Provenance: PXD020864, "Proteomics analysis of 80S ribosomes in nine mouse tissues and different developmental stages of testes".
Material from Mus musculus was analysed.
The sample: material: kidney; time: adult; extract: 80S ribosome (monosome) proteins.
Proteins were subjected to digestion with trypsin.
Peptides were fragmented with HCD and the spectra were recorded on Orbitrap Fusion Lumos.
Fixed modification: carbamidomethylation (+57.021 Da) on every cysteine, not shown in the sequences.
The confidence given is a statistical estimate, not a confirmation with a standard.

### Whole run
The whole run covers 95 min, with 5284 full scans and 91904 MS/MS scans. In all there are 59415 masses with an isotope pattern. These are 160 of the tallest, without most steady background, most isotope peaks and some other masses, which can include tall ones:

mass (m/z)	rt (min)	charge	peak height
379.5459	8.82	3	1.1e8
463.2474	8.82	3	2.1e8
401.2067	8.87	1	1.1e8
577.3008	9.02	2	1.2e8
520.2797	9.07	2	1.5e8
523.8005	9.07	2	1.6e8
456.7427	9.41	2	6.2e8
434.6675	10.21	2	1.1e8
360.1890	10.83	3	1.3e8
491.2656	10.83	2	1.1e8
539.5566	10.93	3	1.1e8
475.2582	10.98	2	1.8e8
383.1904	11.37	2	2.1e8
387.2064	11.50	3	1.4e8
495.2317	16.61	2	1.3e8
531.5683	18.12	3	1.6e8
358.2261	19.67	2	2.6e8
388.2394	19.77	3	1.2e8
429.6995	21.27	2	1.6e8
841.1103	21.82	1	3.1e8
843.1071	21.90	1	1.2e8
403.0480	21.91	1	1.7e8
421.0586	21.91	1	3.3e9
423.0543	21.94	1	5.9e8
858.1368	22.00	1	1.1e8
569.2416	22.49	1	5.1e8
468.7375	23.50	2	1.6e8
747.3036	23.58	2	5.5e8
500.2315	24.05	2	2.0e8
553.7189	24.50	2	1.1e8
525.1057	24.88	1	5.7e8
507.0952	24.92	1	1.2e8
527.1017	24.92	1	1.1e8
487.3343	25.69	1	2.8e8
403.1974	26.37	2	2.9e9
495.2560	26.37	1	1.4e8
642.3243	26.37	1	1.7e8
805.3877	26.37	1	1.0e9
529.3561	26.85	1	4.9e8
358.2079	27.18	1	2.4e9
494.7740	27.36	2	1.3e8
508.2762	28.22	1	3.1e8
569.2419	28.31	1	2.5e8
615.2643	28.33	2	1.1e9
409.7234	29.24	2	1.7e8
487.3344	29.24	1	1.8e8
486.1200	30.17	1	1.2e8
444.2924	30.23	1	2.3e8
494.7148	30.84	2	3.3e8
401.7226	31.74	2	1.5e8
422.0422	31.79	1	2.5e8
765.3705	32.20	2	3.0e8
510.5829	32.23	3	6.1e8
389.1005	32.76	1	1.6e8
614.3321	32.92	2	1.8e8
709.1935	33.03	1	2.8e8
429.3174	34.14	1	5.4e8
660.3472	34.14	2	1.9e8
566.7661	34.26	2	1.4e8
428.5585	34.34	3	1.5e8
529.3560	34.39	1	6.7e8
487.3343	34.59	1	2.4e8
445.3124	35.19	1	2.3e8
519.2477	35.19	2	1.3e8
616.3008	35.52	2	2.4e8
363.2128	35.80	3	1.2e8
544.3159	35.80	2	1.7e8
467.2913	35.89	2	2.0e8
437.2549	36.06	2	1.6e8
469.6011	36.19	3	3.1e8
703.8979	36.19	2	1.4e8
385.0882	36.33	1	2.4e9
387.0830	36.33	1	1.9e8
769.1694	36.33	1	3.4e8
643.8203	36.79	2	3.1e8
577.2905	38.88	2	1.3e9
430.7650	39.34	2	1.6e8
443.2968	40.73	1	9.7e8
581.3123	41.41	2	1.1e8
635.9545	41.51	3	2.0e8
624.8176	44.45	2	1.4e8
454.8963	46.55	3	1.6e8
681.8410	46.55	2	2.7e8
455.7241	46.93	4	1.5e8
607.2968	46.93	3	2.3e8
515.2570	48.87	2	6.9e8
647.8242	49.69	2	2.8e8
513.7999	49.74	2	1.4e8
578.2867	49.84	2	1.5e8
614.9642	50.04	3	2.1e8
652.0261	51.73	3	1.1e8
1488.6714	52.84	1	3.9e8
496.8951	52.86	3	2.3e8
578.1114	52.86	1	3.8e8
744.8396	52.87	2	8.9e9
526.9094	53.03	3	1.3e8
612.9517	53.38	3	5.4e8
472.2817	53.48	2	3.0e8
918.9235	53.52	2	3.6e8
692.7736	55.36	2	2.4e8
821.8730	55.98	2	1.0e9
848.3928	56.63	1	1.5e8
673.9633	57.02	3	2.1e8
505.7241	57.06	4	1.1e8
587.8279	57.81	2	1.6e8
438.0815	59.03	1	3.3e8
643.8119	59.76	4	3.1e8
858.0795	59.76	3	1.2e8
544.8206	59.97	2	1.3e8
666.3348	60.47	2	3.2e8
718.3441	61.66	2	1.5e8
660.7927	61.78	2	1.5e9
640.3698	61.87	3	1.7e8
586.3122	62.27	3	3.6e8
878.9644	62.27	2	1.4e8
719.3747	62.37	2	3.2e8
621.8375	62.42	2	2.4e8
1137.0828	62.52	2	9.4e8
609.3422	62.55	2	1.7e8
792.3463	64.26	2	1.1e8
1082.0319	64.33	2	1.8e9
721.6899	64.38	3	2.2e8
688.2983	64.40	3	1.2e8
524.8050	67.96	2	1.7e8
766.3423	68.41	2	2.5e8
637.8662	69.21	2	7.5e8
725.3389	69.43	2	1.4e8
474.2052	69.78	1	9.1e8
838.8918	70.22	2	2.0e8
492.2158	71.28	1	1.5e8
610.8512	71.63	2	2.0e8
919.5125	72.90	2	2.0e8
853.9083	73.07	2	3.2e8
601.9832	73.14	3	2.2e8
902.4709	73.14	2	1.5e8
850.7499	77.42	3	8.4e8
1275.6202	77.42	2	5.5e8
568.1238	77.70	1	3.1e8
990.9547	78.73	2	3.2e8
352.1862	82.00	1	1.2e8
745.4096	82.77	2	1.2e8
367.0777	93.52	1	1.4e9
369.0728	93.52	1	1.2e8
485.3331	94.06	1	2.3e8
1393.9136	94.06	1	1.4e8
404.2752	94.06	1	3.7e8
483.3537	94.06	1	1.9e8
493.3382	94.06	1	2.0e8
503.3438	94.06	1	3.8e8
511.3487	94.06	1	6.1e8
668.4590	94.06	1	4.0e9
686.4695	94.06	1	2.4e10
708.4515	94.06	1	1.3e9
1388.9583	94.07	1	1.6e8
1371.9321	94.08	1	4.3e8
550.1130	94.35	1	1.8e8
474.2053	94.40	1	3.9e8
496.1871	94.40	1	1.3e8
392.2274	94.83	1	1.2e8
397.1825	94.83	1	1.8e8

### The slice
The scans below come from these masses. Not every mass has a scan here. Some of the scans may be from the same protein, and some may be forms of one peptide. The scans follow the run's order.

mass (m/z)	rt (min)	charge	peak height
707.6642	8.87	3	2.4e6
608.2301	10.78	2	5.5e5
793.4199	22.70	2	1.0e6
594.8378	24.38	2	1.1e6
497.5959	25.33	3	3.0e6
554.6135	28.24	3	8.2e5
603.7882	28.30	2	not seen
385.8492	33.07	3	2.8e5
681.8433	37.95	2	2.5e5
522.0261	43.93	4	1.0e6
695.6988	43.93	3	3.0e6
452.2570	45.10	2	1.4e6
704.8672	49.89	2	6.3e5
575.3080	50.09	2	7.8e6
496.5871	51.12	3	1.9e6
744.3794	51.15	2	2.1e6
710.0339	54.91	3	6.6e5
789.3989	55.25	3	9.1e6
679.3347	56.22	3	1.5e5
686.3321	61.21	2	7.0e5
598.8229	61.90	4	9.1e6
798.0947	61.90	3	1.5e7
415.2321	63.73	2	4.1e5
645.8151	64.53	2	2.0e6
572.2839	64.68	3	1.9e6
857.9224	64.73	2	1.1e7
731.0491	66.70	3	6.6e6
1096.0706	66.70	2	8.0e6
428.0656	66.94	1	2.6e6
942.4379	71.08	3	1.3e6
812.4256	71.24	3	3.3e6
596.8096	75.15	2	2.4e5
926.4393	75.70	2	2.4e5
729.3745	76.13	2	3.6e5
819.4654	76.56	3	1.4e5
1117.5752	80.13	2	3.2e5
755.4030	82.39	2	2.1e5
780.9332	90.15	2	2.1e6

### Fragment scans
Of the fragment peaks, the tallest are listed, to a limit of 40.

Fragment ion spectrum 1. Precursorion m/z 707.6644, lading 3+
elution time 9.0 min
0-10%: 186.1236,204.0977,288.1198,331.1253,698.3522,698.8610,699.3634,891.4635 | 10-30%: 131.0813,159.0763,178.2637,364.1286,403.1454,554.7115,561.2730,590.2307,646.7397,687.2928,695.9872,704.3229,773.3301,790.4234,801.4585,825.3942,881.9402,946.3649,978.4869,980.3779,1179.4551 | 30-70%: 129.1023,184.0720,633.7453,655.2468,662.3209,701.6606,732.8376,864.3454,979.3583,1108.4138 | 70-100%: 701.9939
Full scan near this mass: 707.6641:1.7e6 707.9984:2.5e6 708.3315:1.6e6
Marked peaks: 561.2730 y6, 662.3209 y7, 790.4234 y8, 891.4635 y9, 978.4869 y10, 704.3229 y14²⁺, 732.8376 y15²⁺, 825.3942 y17²⁺, 881.9402 y18²⁺, 331.1253 a3, 701.6606 prec-H2O³⁺, 701.9939 prec-NH3³⁺
Best candidate: QDDLGKGGNEESTKTGNAGSR [90%]
Source protein: Superoxide dismutase [Cu-Zn] (Sod1, P08228)

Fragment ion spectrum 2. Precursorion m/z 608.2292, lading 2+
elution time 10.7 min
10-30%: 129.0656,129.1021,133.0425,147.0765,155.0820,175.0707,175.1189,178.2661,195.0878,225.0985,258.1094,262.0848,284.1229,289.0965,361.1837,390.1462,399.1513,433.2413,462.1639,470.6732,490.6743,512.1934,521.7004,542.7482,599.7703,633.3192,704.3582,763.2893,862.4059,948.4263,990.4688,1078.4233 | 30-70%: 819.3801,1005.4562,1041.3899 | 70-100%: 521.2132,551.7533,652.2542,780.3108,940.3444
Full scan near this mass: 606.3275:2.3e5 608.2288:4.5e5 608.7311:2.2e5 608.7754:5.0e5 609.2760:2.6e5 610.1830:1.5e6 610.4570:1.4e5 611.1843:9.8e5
Marked peaks: 175.1189 y1, 361.1837 y3, 521.2132 y4, 652.2542 y5, 780.3108 y6, 940.3444 y7, 470.6732 y7²⁺, 1041.3899 y8, 175.0707 b2, 763.2893 y6-NH3, 462.1639 y7-NH3²⁺, 512.1934 y8-H2O²⁺, 258.1094 b3-H2O, 147.0765 a2, 262.0848 internal TC, 289.0965 internal CQ, 390.1462 internal TCQ, 133.0425 imm. C(cam)
Best candidate: SSTCQMCGER [99%]
Source protein: Tetraspanin-31 (Tspan31, Q9CQ88)

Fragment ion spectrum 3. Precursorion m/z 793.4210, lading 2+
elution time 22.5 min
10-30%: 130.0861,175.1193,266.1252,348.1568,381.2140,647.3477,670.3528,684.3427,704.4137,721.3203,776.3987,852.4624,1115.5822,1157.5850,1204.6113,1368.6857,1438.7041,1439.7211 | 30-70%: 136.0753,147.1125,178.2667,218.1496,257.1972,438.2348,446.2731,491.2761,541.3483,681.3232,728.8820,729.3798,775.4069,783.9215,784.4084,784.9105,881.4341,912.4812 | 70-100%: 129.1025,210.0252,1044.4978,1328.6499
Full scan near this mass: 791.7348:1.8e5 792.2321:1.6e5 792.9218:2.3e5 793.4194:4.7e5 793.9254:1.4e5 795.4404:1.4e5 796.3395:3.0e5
Marked peaks: 147.1125 y1, 218.1496 y2, 381.2140 y3, 438.2348 y4, 681.3232 y6, 881.4341 y8, 1044.4978 y9, 1157.5850 y10, 1328.6499 y12, 728.8820 y13²⁺, 257.1972 b2, 541.3483 b5, 704.4137 b6, 684.3427 b12²⁺, 129.1025 y1-H2O, 130.0861 y1-NH3, 776.3987 y7-H2O, 1439.7211 y13-NH3, 783.9215 prec-H2O²⁺, 784.4084 prec-NH3²⁺, 136.0753 imm. Y, 729.3798 y13²⁺ isotope, 784.9105 prec-NH3²⁺ isotope
Best candidate: KKGNIYSLNEGYAK via the M+1 peak [99%]
Source protein: Fructose-1,6-bisphosphatase 1 (Fbp1, Q9QXD6)

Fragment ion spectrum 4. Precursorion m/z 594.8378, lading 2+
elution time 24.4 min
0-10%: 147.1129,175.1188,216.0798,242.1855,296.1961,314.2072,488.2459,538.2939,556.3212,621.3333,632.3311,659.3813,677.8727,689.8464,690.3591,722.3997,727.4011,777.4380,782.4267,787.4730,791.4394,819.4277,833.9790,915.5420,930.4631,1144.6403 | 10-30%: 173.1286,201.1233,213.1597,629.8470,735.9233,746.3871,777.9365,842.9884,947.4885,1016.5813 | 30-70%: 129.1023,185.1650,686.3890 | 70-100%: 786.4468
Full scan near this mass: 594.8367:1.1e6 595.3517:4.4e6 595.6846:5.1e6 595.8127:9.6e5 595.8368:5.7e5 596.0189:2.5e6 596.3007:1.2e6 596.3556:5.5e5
Marked peaks: 147.1129 y1, 819.4277 y7, 947.4885 y8, 538.2939 y9²⁺, 242.1855 b2, 129.1023 y1-H2O, 201.1233 y2-NH3, 930.4631 y8-NH3
Best candidate: LKQEIEVMAK [80%]
Source protein: CAAX prenyl protease 1 homolog (Zmpste24, Q80W54), if the peptide is right
Probably co-isolated: VLTVINQTQKENLRK (3+), giving 213.1597 b2, 314.2072 b3, 659.3813 y5, 787.4730 y6, 915.5420 y7, 1016.5813 y8, 1144.6403 y9

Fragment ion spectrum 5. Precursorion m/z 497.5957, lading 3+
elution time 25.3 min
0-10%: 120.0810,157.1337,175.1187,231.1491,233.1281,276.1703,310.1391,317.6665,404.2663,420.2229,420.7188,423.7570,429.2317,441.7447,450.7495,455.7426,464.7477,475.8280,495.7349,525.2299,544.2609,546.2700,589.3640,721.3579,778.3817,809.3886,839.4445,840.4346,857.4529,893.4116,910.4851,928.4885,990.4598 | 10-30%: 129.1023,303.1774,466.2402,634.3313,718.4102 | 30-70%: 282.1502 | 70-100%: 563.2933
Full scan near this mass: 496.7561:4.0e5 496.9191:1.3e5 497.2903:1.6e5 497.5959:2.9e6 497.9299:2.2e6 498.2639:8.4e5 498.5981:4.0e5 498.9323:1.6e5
Marked peaks: 175.1187 y1, 303.1774 y3, 466.2402 y4, 563.2933 y5, 282.1502 y5²⁺, 634.3313 y6, 317.6665 y6²⁺, 721.3579 y7, 778.3817 y8, 893.4116 y9, 990.4598 y10, 495.7349 y10²⁺, 544.2609 y11²⁺, 129.1023 b2²⁺, 404.2663 b3, 857.4529 b8, 429.2317 b8²⁺, 928.4885 b9, 464.7477 b9²⁺, 546.2700 y5-NH3, 839.4445 b8-H2O, 420.2229 b8-H2O²⁺, 420.7188 b8-NH3²⁺, 910.4851 b9-H2O, 455.7426 b9-H2O²⁺, 276.1703 internal KF, 310.1391 internal PPD, 525.2299 internal PPDGSA, 120.0810 imm. F
Best candidate: KKFPPDGSAPYGAR [99%]
Source protein: Fructose-1,6-bisphosphatase 1 (Fbp1, Q9QXD6)

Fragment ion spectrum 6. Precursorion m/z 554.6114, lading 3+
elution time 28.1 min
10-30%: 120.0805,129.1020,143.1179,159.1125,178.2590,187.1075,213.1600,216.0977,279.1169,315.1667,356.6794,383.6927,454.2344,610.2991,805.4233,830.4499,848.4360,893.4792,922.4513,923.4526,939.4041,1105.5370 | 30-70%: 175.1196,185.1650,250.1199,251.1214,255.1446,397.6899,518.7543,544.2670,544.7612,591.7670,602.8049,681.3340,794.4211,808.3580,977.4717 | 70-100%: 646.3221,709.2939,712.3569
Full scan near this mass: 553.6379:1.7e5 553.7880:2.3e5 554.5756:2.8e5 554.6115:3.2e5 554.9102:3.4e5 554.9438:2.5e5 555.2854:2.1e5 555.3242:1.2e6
Marked peaks: 848.4360 y7, 977.4717 y8, 1105.5370 y9, 602.8049 y10²⁺, 646.3221 y11²⁺, 129.1020 y1-H2O, 544.2670 y9-H2O²⁺, 544.7612 y9-NH3²⁺, 315.1667 internal SVQ
Best candidate: EAAVSVQEESDLEKK [90%]
Source protein: Cytoplasmic dynein 1 intermediate chain 2 (Dync1i2, O88487)

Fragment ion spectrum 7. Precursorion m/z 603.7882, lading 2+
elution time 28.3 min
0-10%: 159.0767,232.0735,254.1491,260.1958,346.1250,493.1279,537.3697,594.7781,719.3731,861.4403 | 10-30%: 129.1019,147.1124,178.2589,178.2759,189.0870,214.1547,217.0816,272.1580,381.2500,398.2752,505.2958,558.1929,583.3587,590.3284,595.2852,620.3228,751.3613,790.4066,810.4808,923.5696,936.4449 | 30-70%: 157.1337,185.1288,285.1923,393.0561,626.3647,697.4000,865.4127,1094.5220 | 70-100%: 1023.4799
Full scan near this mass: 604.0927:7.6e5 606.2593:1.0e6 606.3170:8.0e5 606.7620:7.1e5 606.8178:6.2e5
Marked peaks: 147.1124 y1, 260.1958 y2, 590.3284 y5, 719.3731 y6, 790.4066 y7, 861.4403 y8, 217.0816 b2, 346.1250 b3, 129.1019 y1-H2O, 189.0870 a2, 594.7781 prec-H2O²⁺
Best candidate: SEEAAEACVLK [99%]
Source protein: Peroxisomal ATPase PEX1 (Pex1, Q5BL07)

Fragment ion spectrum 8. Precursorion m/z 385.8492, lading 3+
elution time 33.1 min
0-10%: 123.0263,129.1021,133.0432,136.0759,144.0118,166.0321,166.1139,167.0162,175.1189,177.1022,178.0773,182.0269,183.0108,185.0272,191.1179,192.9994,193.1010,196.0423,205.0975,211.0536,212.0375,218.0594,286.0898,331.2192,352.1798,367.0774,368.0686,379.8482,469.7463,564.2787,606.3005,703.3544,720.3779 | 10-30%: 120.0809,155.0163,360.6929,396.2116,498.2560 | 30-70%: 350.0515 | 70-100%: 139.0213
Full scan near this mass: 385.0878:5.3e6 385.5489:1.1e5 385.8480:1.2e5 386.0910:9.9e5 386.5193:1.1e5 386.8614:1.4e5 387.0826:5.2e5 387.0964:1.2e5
Marked peaks: 175.1189 y1, 331.2192 y2, 166.1139 y2²⁺, 720.3779 y5, 360.6929 y5²⁺, 396.2116 y6²⁺, 469.7463 y7²⁺, 498.2560 y8²⁺, 218.0594 b2, 606.3005 y4-NH3, 703.3544 y5-NH3, 352.1798 y5-NH3²⁺, 133.0432 a1, 379.8482 prec-H2O³⁺, 120.0809 imm. F, 136.0759 imm. Y
Best candidate: CGFAPYERR [99%]
Source protein: Large ribosomal subunit protein eL36 (Rpl36, P47964)

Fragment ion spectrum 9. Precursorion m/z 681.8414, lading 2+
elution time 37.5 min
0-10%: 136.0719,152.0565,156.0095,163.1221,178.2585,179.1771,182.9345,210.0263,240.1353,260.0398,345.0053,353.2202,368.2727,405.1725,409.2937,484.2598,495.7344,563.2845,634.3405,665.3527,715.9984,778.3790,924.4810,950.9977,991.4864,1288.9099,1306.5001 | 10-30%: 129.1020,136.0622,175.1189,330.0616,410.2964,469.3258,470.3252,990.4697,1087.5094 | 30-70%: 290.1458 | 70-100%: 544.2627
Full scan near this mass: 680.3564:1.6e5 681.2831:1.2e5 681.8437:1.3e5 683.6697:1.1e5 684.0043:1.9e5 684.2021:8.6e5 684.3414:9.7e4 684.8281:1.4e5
Compared with scan 5, this peptide measures about 128.10 Da lighter. The peaks in common include scan 5's y1, y5, y6, y8, y10, y10²⁺ and y11²⁺.
Marked peaks: 175.1189 y1, 563.2845 y5, 634.3405 y6, 778.3790 y8, 990.4697 y10, 495.7344 y10²⁺, 1087.5094 y11, 544.2627 y11²⁺
Best candidate: KFPPDGSAPYGAR [99%]
Source protein: Fructose-1,6-bisphosphatase 1 (Fbp1, Q9QXD6)

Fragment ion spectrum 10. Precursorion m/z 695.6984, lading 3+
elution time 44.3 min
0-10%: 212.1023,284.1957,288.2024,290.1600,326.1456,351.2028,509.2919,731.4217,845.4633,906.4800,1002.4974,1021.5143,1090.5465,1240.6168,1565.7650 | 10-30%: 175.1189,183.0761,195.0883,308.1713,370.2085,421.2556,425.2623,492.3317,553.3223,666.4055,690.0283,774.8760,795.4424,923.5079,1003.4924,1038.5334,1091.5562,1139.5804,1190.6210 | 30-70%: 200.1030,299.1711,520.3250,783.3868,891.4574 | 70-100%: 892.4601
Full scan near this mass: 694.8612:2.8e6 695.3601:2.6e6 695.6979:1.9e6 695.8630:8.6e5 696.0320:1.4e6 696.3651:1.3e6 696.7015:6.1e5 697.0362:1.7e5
Marked peaks: 175.1189 y1, 288.2024 y2, 425.2623 y3, 553.3223 y4, 666.4055 y5, 795.4424 y6, 923.5079 y7, 1038.5334 y8, 1139.5804 y9, 1565.7650 y13, 783.3868 y13²⁺, 195.0883 b2, 308.1713 b3, 421.2556 b4, 520.3250 b5, 731.4217 b7, 845.4633 b8, 906.4800 y7-NH3, 1021.5143 y8-NH3, 774.8760 y13-NH3²⁺, 290.1600 b3-H2O, 492.3317 a5, 690.0283 prec-NH3³⁺, 212.1023 internal PN, 284.1957 internal GLL, 326.1456 internal PNN
Best candidate: HGLLVPNNTTDQELQHIR [99%]
Source protein: Eukaryotic translation initiation factor 6 (Eif6, O55135)
Probably co-isolated: AQVAQPGGDTIFGK (2+), giving 200.1030 b2, 299.1711 b3, 351.2028 y3, 370.2085 b4, 891.4574 y9, 1090.5465 y11

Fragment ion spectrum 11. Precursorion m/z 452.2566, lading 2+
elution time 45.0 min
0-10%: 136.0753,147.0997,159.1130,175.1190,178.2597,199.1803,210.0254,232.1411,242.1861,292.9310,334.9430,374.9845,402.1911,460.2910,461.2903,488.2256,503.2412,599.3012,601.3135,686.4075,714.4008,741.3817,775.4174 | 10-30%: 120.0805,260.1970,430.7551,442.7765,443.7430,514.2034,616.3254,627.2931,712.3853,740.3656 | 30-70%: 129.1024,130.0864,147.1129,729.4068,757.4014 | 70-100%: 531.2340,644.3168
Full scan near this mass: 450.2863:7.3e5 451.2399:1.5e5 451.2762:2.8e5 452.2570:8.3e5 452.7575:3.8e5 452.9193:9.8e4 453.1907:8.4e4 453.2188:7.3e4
Marked peaks: 147.1129 y1, 260.1970 y2, 402.1911 b3, 531.2340 b4, 644.3168 b5, 757.4014 b6, 129.1024 y1-H2O, 130.0864 y1-NH3, 242.1861 y2-H2O, 514.2034 b4-NH3, 627.2931 b5-NH3, 503.2412 a4, 616.3254 a5, 729.4068 a6, 443.7430 prec-NH3²⁺
Best candidate: [+43.0058]-RAMELLK [85%]
Source protein: Large ribosomal subunit protein eL36 (Rpl36, P47964) (or a close relative)

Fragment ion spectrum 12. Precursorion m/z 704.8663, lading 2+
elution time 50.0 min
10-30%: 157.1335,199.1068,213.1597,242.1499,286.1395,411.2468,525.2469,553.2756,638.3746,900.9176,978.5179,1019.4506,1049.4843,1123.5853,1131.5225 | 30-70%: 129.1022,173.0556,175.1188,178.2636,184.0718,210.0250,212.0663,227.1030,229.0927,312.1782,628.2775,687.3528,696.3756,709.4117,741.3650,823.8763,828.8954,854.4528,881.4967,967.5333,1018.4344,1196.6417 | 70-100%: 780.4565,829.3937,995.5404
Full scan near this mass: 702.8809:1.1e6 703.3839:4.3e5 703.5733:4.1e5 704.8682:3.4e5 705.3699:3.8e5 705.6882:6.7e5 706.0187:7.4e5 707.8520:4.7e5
Marked peaks: 175.1188 y1, 411.2468 y3, 638.3746 y5, 709.4117 y6, 780.4565 y7, 881.4967 y8, 995.5404 y9, 173.0556 b1, 286.1395 b2, 978.5179 y9-NH3
Best candidate: [+43.0058]-ELQNTAANLHVR [85%]
Source protein: Secretory carrier-associated membrane protein 2 (Scamp2, Q9ERN0)

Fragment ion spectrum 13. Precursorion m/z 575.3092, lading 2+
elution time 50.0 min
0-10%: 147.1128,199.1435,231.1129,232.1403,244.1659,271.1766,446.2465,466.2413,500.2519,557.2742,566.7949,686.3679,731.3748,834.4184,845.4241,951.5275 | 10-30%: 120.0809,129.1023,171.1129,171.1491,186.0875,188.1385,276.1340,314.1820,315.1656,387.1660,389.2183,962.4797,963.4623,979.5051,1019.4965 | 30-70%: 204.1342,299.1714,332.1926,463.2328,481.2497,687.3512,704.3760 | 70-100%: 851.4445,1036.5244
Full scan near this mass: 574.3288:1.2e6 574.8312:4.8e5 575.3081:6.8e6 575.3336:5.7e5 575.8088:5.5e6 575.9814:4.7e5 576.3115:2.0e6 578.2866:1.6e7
Marked peaks: 147.1128 y1, 204.1342 y2, 332.1926 y3, 463.2328 y4, 704.3760 y6, 851.4445 y7, 979.5051 y8, 1036.5244 y9, 171.1129 b2, 299.1714 b3, 129.1023 y1-H2O, 314.1820 y3-H2O, 315.1656 y3-NH3, 687.3512 y6-NH3, 834.4184 y7-NH3, 962.4797 y8-NH3, 1019.4965 y9-NH3, 557.2742 b5-NH3, 271.1766 a3, 566.7949 prec-NH3²⁺, 186.0875 internal GQ, 276.1340 internal QF, 389.2183 internal FQL, 120.0809 imm. F
Best candidate: IGQFQLMQGK [99%]
Source protein: Isovaleryl-CoA dehydrogenase, mitochondrial (Ivd, Q9JHI5)

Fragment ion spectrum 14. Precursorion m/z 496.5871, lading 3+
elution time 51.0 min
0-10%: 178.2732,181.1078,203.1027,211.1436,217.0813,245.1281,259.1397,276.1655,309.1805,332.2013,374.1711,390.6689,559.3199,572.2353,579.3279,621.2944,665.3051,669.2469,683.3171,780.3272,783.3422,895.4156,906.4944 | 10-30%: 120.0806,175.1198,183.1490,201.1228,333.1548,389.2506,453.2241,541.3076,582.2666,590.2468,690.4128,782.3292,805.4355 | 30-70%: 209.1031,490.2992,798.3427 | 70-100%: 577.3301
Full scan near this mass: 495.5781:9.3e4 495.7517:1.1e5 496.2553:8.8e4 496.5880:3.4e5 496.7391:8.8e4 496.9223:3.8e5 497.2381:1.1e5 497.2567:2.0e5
Marked peaks: 175.1198 y1, 276.1655 y2, 389.2506 y3, 490.2992 y4, 577.3301 y5, 690.4128 y6, 805.4355 y7, 906.4944 y8, 209.1031 b2, 453.2241 b4, 582.2666 b5, 683.3171 b6, 798.3427 b7, 259.1397 y2-NH3, 559.3199 y5-H2O, 665.3051 b6-H2O, 333.1548 b6-H2O²⁺, 780.3272 b7-H2O, 390.6689 b7-H2O²⁺, 181.1078 a2, 201.1228 internal IS, 217.0813 internal TD, 245.1281 internal PF, 374.1711 internal PFE, 590.2468 internal PFETD, 120.0806 imm. F
Best candidate: HAPFETDISTLTR [99%]
Source protein: Fructose-1,6-bisphosphatase 1 (Fbp1, Q9QXD6)

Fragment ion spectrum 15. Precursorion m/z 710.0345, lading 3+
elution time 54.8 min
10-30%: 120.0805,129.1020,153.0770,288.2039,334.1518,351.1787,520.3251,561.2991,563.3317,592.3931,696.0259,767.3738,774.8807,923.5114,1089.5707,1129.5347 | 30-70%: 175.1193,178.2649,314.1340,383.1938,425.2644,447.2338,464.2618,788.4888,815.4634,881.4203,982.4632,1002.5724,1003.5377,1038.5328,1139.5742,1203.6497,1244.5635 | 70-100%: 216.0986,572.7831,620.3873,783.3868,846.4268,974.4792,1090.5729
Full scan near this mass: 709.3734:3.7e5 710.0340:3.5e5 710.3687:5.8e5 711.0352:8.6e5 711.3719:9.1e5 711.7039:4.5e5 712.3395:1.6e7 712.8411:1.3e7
Against scan 10, the neutral mass is about 43.01 Da heavier. Recurring here: scan 10's y1, y2, y3, y7, y8, y9 and y13²⁺. Moved by the same mass: scan 10's b3 to 351.1787, b4 to 464.2618, b5 to 563.3317.
Marked peaks: 175.1193 y1, 288.2039 y2, 425.2644 y3, 923.5114 y7, 1038.5328 y8, 1139.5742 y9, 783.3868 y13²⁺, 351.1787 b3, 464.2618 b4, 563.3317 b5, 1090.5729 b10, 561.2991 y9-H2O²⁺, 774.8807 y13-NH3²⁺, 153.0770 a1
Best candidate: [+43.0058]-HGLLVPNNTTDQELQHIR [85%]
Source protein: Eukaryotic translation initiation factor 6 (Eif6, O55135)

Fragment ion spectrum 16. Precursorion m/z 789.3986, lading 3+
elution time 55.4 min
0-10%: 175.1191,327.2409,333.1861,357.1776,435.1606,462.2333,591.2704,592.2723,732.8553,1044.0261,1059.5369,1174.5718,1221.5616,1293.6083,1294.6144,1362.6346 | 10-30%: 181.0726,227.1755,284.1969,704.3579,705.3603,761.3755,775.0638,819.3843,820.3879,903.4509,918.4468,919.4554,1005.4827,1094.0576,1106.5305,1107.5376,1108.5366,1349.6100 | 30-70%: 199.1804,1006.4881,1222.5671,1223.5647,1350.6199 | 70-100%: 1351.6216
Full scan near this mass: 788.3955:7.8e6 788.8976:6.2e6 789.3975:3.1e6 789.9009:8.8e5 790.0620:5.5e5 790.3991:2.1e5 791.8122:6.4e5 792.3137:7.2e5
Marked peaks: 175.1191 y1, 903.4509 y8, 1059.5369 y10, 1174.5718 y11, 1044.0261 y21²⁺, 181.0726 b1, 918.4468 b9-H2O
Best candidate: [+43.0058]-HVGDLGNVTAGKDGVANVSIEDR [40%]
Source protein: Superoxide dismutase [Cu-Zn] (Sod1, P08228), if the peptide is right

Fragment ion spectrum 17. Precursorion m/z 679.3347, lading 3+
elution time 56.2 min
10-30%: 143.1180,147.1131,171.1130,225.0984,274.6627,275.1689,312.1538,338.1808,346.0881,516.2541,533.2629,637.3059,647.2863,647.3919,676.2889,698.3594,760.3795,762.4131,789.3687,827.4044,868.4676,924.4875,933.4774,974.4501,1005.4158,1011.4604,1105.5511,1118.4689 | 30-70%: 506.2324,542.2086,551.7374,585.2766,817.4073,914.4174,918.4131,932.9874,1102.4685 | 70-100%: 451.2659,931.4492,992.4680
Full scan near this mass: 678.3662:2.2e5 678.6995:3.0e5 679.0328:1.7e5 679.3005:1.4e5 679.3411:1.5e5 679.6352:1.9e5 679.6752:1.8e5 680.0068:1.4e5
Marked peaks: 147.1131 y1, 275.1689 y2, 533.2629 y4, 760.3795 y6, 817.4073 y7, 931.4492 y8, 225.0984 b2, 338.1808 b3, 451.2659 b4, 274.6627 b5²⁺, 647.3919 b6, 762.4131 b7, 992.4680 b9, 1105.5511 b10, 914.4174 y8-NH3, 974.4501 b9-H2O, 143.1180 internal GL-CO, 171.1130 internal GL, 312.1538 internal PVD, 346.0881 internal DDD, 542.2086 internal PVDDD
Best candidate: HSILPVDDDINGLNEEQK [99%]
Source protein: Isovaleryl-CoA dehydrogenase, mitochondrial (Ivd, Q9JHI5)

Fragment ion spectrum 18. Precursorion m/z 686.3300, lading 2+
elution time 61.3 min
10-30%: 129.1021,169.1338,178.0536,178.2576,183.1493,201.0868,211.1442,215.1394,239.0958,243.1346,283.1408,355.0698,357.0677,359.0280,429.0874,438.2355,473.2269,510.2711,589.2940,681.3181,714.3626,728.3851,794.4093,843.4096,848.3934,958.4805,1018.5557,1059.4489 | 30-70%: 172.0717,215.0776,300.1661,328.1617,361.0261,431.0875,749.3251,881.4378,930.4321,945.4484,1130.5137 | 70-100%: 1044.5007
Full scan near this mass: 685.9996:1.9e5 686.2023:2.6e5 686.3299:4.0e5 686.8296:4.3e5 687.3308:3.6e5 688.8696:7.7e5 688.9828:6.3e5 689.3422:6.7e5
Marked peaks: 438.2355 y4, 681.3181 y6, 794.4093 y7, 881.4378 y8, 1044.5007 y9, 215.0776 b2, 328.1617 b3, 129.1021 y1-H2O, 300.1661 a3
Best candidate: [+43.0058]-GNIYSLNEGYAK [85%]
Source protein: Fructose-1,6-bisphosphatase 1 (Fbp1, Q9QXD6)

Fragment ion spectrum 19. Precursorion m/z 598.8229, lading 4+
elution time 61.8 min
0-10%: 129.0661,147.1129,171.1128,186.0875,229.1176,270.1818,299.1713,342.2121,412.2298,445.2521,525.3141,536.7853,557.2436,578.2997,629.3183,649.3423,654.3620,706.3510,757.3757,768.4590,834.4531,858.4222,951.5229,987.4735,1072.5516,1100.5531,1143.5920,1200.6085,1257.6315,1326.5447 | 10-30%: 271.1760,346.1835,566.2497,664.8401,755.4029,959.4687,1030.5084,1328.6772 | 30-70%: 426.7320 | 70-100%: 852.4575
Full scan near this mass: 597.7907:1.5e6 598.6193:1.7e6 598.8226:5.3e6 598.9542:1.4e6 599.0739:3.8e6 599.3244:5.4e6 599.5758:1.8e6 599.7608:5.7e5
Marked peaks: 147.1129 y1, 412.2298 y3, 525.3141 y4, 654.3620 y5, 755.4029 y6, 852.4575 y7, 426.7320 y7²⁺, 951.5229 y8, 129.0661 b2, 186.0875 b3, 299.1713 b4, 629.3183 b8, 987.4735 b11, 1100.5531 b12, 1328.6772 b14, 664.8401 b14²⁺, 834.4531 y7-H2O, 271.1760 a4, 171.1128 internal GL, 229.1176 internal DI, 706.3510 internal PTEIHQ
Best candidate: AGGLATTGDKDILDIVPTEIHQK [99%]
Source protein: Fructose-1,6-bisphosphatase 1 (Fbp1, Q9QXD6)

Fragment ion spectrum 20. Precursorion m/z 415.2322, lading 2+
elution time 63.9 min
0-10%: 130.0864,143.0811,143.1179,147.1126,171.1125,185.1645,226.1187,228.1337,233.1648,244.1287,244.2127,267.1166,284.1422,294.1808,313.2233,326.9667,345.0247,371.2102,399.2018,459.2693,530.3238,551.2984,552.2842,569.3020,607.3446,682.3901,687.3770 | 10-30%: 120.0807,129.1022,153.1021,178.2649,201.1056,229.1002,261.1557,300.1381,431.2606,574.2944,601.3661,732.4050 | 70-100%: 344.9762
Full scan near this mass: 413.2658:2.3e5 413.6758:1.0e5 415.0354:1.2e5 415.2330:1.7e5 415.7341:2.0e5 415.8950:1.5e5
Marked peaks: 147.1126 y1, 261.1557 y2, 431.2606 y4, 530.3238 y5, 601.3661 y6, 732.4050 y7, 229.1002 b2, 300.1381 b3, 399.2018 b4, 129.1022 y1-H2O, 130.0864 y1-NH3, 244.1287 y2-NH3, 551.2984 b6-H2O, 201.1056 a2, 371.2102 a4, 228.1337 internal AVG
Best candidate: PMAVGLNK [99%]
Source protein: Large ribosomal subunit protein eL36 (Rpl36, P47964)

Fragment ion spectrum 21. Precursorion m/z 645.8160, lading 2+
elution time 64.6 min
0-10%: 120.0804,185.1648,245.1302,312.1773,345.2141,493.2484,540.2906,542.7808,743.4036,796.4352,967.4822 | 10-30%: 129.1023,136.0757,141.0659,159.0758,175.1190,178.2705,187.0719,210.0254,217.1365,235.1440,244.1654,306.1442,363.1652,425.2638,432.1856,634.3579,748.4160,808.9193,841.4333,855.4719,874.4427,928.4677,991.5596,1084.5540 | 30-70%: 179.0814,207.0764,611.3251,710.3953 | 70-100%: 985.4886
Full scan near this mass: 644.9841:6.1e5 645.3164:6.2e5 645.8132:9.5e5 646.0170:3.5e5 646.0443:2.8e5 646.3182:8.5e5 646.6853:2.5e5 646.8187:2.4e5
Marked peaks: 175.1190 y1, 312.1773 y2, 425.2638 y3, 540.2906 y4, 611.3251 y5, 710.3953 y6, 841.4333 y7, 928.4677 y8, 985.4886 y9, 493.2484 y9²⁺, 1084.5540 y10, 542.7808 y10²⁺, 207.0764 b1, 306.1442 b2, 363.1652 b3, 967.4822 y9-H2O, 432.1856 b4-H2O, 179.0814 a1, 159.0758 internal AD-CO, 187.0719 internal AD, 136.0757 imm. Y
Best candidate: [+43.0058]-YVGSMVADIHR [90%]
Source protein: Fructose-1,6-bisphosphatase 1 (Fbp1, Q9QXD6)

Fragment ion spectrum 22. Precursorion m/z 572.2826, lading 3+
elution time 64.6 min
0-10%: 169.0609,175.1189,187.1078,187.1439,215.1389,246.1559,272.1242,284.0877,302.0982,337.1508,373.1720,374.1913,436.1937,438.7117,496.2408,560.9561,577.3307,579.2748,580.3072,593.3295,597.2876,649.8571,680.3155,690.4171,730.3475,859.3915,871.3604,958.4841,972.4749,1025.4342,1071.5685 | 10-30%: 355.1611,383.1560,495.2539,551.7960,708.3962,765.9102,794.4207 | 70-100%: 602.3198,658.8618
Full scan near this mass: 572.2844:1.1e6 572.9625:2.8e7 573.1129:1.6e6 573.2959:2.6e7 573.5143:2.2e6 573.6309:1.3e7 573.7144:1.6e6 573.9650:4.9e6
Compared with scan 14, this peptide measures about 227.09 Da heavier. The peaks in common include that scan's y1, y5 and y6. Moved by the same mass: that scan's b2 to 436.1937 (b4 here), b4 to 680.3155 (b6 here), b7 to 1025.4342 (b9 here).
Marked peaks: 175.1189 y1, 577.3307 y5, 690.4171 y6, 436.1937 b4, 680.3155 b6, 1025.4342 b9
Best candidate: [+42.0106]-ANHAPFETDISTLTR [90%]
Source protein: Fructose-1,6-bisphosphatase 1 (Fbp1, Q9QXD6)

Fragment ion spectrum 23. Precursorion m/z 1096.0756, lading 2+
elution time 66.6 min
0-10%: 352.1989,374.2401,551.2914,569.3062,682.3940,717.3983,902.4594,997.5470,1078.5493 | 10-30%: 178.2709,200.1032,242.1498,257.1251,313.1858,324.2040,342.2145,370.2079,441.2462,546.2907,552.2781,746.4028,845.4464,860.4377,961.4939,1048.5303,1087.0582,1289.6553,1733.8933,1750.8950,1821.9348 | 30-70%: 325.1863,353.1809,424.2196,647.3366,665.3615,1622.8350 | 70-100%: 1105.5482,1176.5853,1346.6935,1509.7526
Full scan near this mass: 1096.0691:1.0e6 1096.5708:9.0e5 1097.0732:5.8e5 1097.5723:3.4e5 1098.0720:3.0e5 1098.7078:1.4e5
Marked peaks: 374.2401 y3, 546.2907 y5, 647.3366 y6, 746.4028 y7, 860.4377 y8, 961.4939 y9, 1048.5303 y10, 1105.5482 y11, 1176.5853 y12, 1289.6553 y13, 1346.6935 y14, 1509.7526 y15, 1622.8350 y16, 1750.8950 y17, 1821.9348 y18, 200.1032 b2, 257.1251 b3, 370.2079 b4, 441.2462 b5, 569.3062 b6, 682.3940 b7, 845.4464 b8, 352.1989 b4-H2O, 353.1809 b4-NH3, 424.2196 b5-NH3, 551.2914 b6-H2O, 552.2781 b6-NH3, 665.3615 b7-NH3, 997.5470 b10-H2O, 342.2145 a4, 1087.0582 prec-H2O²⁺, 242.1498 internal QL, 313.1858 internal IAQ
Best candidate: QAGIAQLYGIAGSTNVTGDQVK [90%]
Source protein: Fructose-1,6-bisphosphatase 1 (Fbp1, Q9QXD6)

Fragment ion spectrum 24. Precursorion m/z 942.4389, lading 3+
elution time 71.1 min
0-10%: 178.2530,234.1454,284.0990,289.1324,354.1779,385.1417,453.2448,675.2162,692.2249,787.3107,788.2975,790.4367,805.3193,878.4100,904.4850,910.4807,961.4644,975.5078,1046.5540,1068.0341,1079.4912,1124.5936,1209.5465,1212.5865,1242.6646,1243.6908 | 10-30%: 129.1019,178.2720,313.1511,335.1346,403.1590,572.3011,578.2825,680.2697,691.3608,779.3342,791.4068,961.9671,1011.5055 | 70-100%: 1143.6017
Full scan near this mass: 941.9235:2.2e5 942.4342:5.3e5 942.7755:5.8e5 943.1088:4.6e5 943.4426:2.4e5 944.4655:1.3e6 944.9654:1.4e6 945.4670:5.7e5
Marked peaks: 234.1454 y2, 578.2825 y5, 691.3608 y6, 790.4367 y7, 904.4850 y8, 975.5078 y9, 1046.5540 y10, 1143.6017 y11, 572.3011 y11²⁺, 1242.6646 y12, 961.4644 y17²⁺, 403.1590 b4, 692.2249 b6, 805.3193 b7, 129.1019 y1-H2O, 284.0990 b3-H2O, 385.1417 b4-H2O, 675.2162 b6-NH3, 787.3107 b7-H2O, 788.2975 b7-NH3, 289.1324 internal CK, 354.1779 internal PAAN, 453.2448 internal PAANV, 961.9671 y17²⁺ isotope
Best candidate: [+43.0058]-GSNTCELVFEDCKVPAANVLSQESK [85%]
Source protein: Isovaleryl-CoA dehydrogenase, mitochondrial (Ivd, Q9JHI5)

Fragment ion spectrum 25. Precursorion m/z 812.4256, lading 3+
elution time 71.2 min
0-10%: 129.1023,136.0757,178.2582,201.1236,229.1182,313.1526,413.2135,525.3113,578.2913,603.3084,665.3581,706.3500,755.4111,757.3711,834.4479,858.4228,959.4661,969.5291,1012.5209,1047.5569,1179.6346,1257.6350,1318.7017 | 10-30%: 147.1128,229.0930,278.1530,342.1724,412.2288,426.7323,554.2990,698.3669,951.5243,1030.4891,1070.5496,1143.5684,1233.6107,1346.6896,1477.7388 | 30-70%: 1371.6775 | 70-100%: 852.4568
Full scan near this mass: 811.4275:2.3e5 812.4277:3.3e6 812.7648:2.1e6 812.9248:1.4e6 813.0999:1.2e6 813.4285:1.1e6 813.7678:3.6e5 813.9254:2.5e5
Compared with scan 19, this peptide measures about 42.99 Da heavier. The peaks in common include scan 19's y1, y3, y4, y6, y7, y7²⁺ and y8. Moved by the same mass: scan 19's b4 to 342.1724, b11 to 1030.4891, b12 to 1143.5684, b14 to 1371.6775.
Marked peaks: 147.1128 y1, 412.2288 y3, 525.3113 y4, 755.4111 y6, 852.4568 y7, 426.7323 y7²⁺, 951.5243 y8, 1179.6346 y10, 1047.5569 y19²⁺, 229.0930 b3, 342.1724 b4, 413.2135 b5, 1030.4891 b11, 1143.5684 b12, 1371.6775 b14, 1012.5209 b20²⁺, 129.1023 y1-H2O, 834.4479 y7-H2O, 201.1236 internal DI-CO, 229.1182 internal DI, 578.2913 internal PTEIH, 706.3500 internal PTEIHQ
Best candidate: [+43.0058]-AGGLATTGDKDILDIVPTEIHQK [85%]
Source protein: Fructose-1,6-bisphosphatase 1 (Fbp1, Q9QXD6)

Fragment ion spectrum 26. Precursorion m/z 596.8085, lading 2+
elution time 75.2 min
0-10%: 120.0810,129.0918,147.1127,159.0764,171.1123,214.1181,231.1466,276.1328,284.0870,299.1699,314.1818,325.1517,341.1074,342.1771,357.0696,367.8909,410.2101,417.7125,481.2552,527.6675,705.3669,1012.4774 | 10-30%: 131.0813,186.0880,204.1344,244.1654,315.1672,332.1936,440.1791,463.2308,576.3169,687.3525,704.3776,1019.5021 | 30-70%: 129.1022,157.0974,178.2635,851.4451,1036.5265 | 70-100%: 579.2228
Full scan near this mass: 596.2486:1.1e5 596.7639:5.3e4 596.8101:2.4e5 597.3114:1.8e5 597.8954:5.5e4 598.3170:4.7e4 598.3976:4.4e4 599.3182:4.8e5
Relative to scan 13, this peptide measures about 43.00 Da heavier. Recurring here: scan 13's y1, y2, y3, y4, y6, y7 and y9. Shifted by that mass: scan 13's b2 to 214.1181, b3 to 342.1771.
Marked peaks: 147.1127 y1, 204.1344 y2, 332.1936 y3, 463.2308 y4, 576.3169 y5, 704.3776 y6, 851.4451 y7, 1036.5265 y9, 157.0974 b1, 214.1181 b2, 342.1771 b3, 315.1672 y3-NH3, 687.3525 y6-NH3, 417.7125 y7-NH3²⁺, 1019.5021 y9-NH3, 325.1517 b3-NH3, 129.1022 a1, 314.1818 a3, 186.0880 internal GQ, 276.1328 internal QF, 120.0810 imm. F
Best candidate: [+43.0058]-IGQFQLMQGK [85%]
Source protein: Isovaleryl-CoA dehydrogenase, mitochondrial (Ivd, Q9JHI5)

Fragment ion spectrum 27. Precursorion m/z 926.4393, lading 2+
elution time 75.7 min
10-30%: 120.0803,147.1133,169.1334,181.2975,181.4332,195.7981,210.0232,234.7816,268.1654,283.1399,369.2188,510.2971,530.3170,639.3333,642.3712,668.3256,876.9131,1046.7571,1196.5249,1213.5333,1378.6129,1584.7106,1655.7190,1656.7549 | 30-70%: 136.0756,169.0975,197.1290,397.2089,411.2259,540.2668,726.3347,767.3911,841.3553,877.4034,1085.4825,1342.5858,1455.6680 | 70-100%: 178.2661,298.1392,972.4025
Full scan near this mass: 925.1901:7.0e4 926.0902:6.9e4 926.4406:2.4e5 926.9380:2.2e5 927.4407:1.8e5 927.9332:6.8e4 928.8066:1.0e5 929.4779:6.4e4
Marked peaks: 147.1133 y1, 726.3347 y6, 841.3553 y7, 972.4025 y8, 1085.4825 y9, 1213.5333 y10, 1342.5858 y11, 1455.6680 y12, 1584.7106 y13, 1655.7190 y14, 876.9131 y15²⁺, 197.1290 b2, 268.1654 b3, 397.2089 b4, 510.2971 b5, 639.3333 b6, 767.3911 b7, 1196.5249 y10-NH3, 169.1334 a2, 169.0975 internal PA, 298.1392 internal PAE, 411.2259 internal PAEL, 540.2668 internal PAELE, 668.3256 internal PAELEQ, 120.0803 imm. F
Best candidate: VPAELEQIMDSDTFEK [99%]
Source protein: CAAX prenyl protease 1 homolog (Zmpste24, Q80W54)

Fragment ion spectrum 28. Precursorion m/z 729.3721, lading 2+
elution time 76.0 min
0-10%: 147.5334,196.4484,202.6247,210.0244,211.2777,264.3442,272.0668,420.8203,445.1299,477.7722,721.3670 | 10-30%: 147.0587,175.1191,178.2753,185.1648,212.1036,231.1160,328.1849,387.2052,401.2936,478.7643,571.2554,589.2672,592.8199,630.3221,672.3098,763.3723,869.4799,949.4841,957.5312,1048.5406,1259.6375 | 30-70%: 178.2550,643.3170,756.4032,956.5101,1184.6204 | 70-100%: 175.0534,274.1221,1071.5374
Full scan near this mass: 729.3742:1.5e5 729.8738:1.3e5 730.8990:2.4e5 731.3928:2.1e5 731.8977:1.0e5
Marked peaks: 175.1191 y1, 643.3170 y5, 756.4032 y6, 869.4799 y7, 956.5101 y8, 478.7643 y8²⁺, 1071.5374 y9, 1184.6204 y10, 592.8199 y10²⁺, 175.0534 b1, 274.1221 b2, 387.2052 b3, 589.2672 b5, 571.2554 b5-H2O, 147.0587 a1, 328.1849 internal VLD
Best candidate: [+43.0058]-MVLDSILTTHER [85%]
Source protein: a variant or close relative of Large ribosomal subunit protein mL48 (Mrpl48, Q8JZS9)

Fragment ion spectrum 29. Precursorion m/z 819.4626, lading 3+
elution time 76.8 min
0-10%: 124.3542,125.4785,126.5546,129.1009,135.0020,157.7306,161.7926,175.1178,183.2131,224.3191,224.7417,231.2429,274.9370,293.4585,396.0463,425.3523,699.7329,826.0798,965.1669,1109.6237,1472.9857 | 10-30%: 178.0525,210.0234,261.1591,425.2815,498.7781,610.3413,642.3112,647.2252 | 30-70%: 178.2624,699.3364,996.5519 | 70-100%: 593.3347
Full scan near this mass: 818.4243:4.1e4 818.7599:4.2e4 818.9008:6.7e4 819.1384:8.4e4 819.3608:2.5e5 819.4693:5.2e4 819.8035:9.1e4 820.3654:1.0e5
Marked peaks: nothing assigned
Best candidate: not identified

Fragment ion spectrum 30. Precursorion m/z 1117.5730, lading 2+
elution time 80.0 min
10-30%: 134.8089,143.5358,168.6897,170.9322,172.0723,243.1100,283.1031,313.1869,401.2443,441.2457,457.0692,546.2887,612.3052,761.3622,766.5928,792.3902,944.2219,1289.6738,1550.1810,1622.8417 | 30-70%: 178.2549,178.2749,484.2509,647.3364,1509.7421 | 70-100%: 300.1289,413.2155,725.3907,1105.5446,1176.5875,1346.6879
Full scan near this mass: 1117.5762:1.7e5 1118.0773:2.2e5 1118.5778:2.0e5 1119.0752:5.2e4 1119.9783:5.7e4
Against scan 23, this peptide measures about 42.99 Da heavier. Recurring here: that scan's y5, y6, y11, y12, y13, y14, y15 and y16. Shifted by that mass: scan 23's b5 to 484.2509, b6 to 612.3052, b7 to 725.3907.
Marked peaks: 546.2887 y5, 647.3364 y6, 1105.5446 y11, 1176.5875 y12, 1289.6738 y13, 1346.6879 y14, 1509.7421 y15, 1622.8417 y16, 172.0723 b1, 243.1100 b2, 300.1289 b3, 413.2155 b4, 484.2509 b5, 612.3052 b6, 725.3907 b7, 283.1031 b3-NH3, 313.1869 internal IAQ
Best candidate: [+43.0058]-QAGIAQLYGIAGSTNVTGDQVK [90%]
Source protein: Fructose-1,6-bisphosphatase 1 (Fbp1, Q9QXD6)

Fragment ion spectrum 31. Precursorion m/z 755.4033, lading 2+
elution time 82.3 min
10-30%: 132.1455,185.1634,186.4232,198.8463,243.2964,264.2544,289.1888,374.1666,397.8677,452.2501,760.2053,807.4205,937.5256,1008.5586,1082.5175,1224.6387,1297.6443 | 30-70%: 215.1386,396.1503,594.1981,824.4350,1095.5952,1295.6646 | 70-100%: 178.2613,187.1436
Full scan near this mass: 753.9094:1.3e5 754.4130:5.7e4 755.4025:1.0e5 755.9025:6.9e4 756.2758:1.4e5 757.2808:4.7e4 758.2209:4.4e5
Marked peaks: 289.1888 y3, 452.2501 y4, 824.4350 y7, 937.5256 y8, 1008.5586 y9, 1095.5952 y10, 1224.6387 y11, 1295.6646 y12, 215.1386 b2, 807.4205 y7-NH3, 187.1436 a2
Best candidate: TLAESALQMLYAAK [99%]
Source protein: Talin-2 (Tln2, Q71LX4)

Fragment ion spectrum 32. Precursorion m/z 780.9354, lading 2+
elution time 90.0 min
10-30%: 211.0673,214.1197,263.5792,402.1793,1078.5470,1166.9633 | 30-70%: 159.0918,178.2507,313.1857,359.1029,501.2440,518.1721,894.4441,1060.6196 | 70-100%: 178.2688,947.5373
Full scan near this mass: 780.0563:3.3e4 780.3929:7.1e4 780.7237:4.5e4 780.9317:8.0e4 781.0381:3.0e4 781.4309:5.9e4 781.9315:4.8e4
Marked peaks: 947.5373 y9, 1060.6196 y10
Best candidate: DVDVALKSIGEASKK via the M+1 peak [50%]; SAGWVIPIGLLFCK [20%]
Different peptides fit this precursor.
Source protein: Talin-2 (Tln2, Q71LX4), if the peptide is right

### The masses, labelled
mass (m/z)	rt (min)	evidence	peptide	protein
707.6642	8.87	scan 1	QDDLGKGGNEESTKTGNAGSR	Sod1
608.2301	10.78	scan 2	SSTCQMCGER	Tspan31
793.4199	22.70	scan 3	KKGNIYSLNEGYAK via the M+1 peak	Fbp1
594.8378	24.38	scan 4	LKQEIEVMAK (uncertain)	Zmpste24, if the peptide is right
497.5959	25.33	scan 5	KKFPPDGSAPYGAR	Fbp1
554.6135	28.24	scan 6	EAAVSVQEESDLEKK	Dync1i2
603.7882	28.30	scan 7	SEEAAEACVLK	Pex1
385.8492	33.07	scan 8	CGFAPYERR	Rpl36
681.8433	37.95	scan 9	KFPPDGSAPYGAR	Fbp1
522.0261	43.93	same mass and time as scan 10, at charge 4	HGLLVPNNTTDQELQHIR	Eif6
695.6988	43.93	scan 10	HGLLVPNNTTDQELQHIR	Eif6
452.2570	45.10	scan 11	[+43.0058]-RAMELLK	Rpl36 (or a close relative)
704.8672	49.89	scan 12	[+43.0058]-ELQNTAANLHVR	Scamp2
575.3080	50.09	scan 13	IGQFQLMQGK	Ivd
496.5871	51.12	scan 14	HAPFETDISTLTR	Fbp1
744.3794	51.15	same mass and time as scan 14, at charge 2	HAPFETDISTLTR	Fbp1
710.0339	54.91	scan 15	[+43.0058]-HGLLVPNNTTDQELQHIR	Eif6
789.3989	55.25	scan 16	[+43.0058]-HVGDLGNVTAGKDGVANVSIEDR (only a guess)	Sod1, if the peptide is right
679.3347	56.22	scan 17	HSILPVDDDINGLNEEQK	Ivd
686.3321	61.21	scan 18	[+43.0058]-GNIYSLNEGYAK	Fbp1
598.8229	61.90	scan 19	AGGLATTGDKDILDIVPTEIHQK	Fbp1
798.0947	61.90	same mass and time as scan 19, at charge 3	AGGLATTGDKDILDIVPTEIHQK	Fbp1
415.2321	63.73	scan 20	PMAVGLNK	Rpl36
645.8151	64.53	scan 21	[+43.0058]-YVGSMVADIHR	Fbp1
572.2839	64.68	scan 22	[+42.0106]-ANHAPFETDISTLTR	Fbp1
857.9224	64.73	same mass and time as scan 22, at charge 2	[+42.0106]-ANHAPFETDISTLTR	Fbp1
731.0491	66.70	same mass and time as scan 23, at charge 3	QAGIAQLYGIAGSTNVTGDQVK	Fbp1
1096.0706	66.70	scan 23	QAGIAQLYGIAGSTNVTGDQVK	Fbp1
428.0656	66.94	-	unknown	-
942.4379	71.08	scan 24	[+43.0058]-GSNTCELVFEDCKVPAANVLSQESK	Ivd
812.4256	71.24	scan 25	[+43.0058]-AGGLATTGDKDILDIVPTEIHQK	Fbp1
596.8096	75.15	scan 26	[+43.0058]-IGQFQLMQGK	Ivd
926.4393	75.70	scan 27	VPAELEQIMDSDTFEK	Zmpste24
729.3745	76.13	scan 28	[+43.0058]-MVLDSILTTHER	a variant or close relative of Mrpl48
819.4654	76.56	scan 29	unknown	-
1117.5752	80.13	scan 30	[+43.0058]-QAGIAQLYGIAGSTNVTGDQVK	Fbp1
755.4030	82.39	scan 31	TLAESALQMLYAAK	Tln2
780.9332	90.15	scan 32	DVDVALKSIGEASKK via the M+1 peak (only a guess)	Tln2, if the peptide is right

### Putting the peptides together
- Scans 3, 5, 9, 14, 18, 19, 21, 22, 23, 25 and 30: 9 peptides of Fructose-1,6-bisphosphatase 1 (Fbp1, Q9QXD6). These scans cover residues 2-16, 51-72, 205-218, 231-255 and 292-314 of its 338 residues.
- Scans 8, 11 and 20: 3 peptides of Large ribosomal subunit protein eL36 (Rpl36, P47964). These scans cover residues 6-13 and 48-62 of its 105 residues. 1 of the peptides could also come from a close relative.
- Scans 13, 17, 24 and 26: 3 peptides of Isovaleryl-CoA dehydrogenase, mitochondrial (Ivd, Q9JHI5). These scans cover residues 31-48, 248-272 and 317-326 of its 424 residues.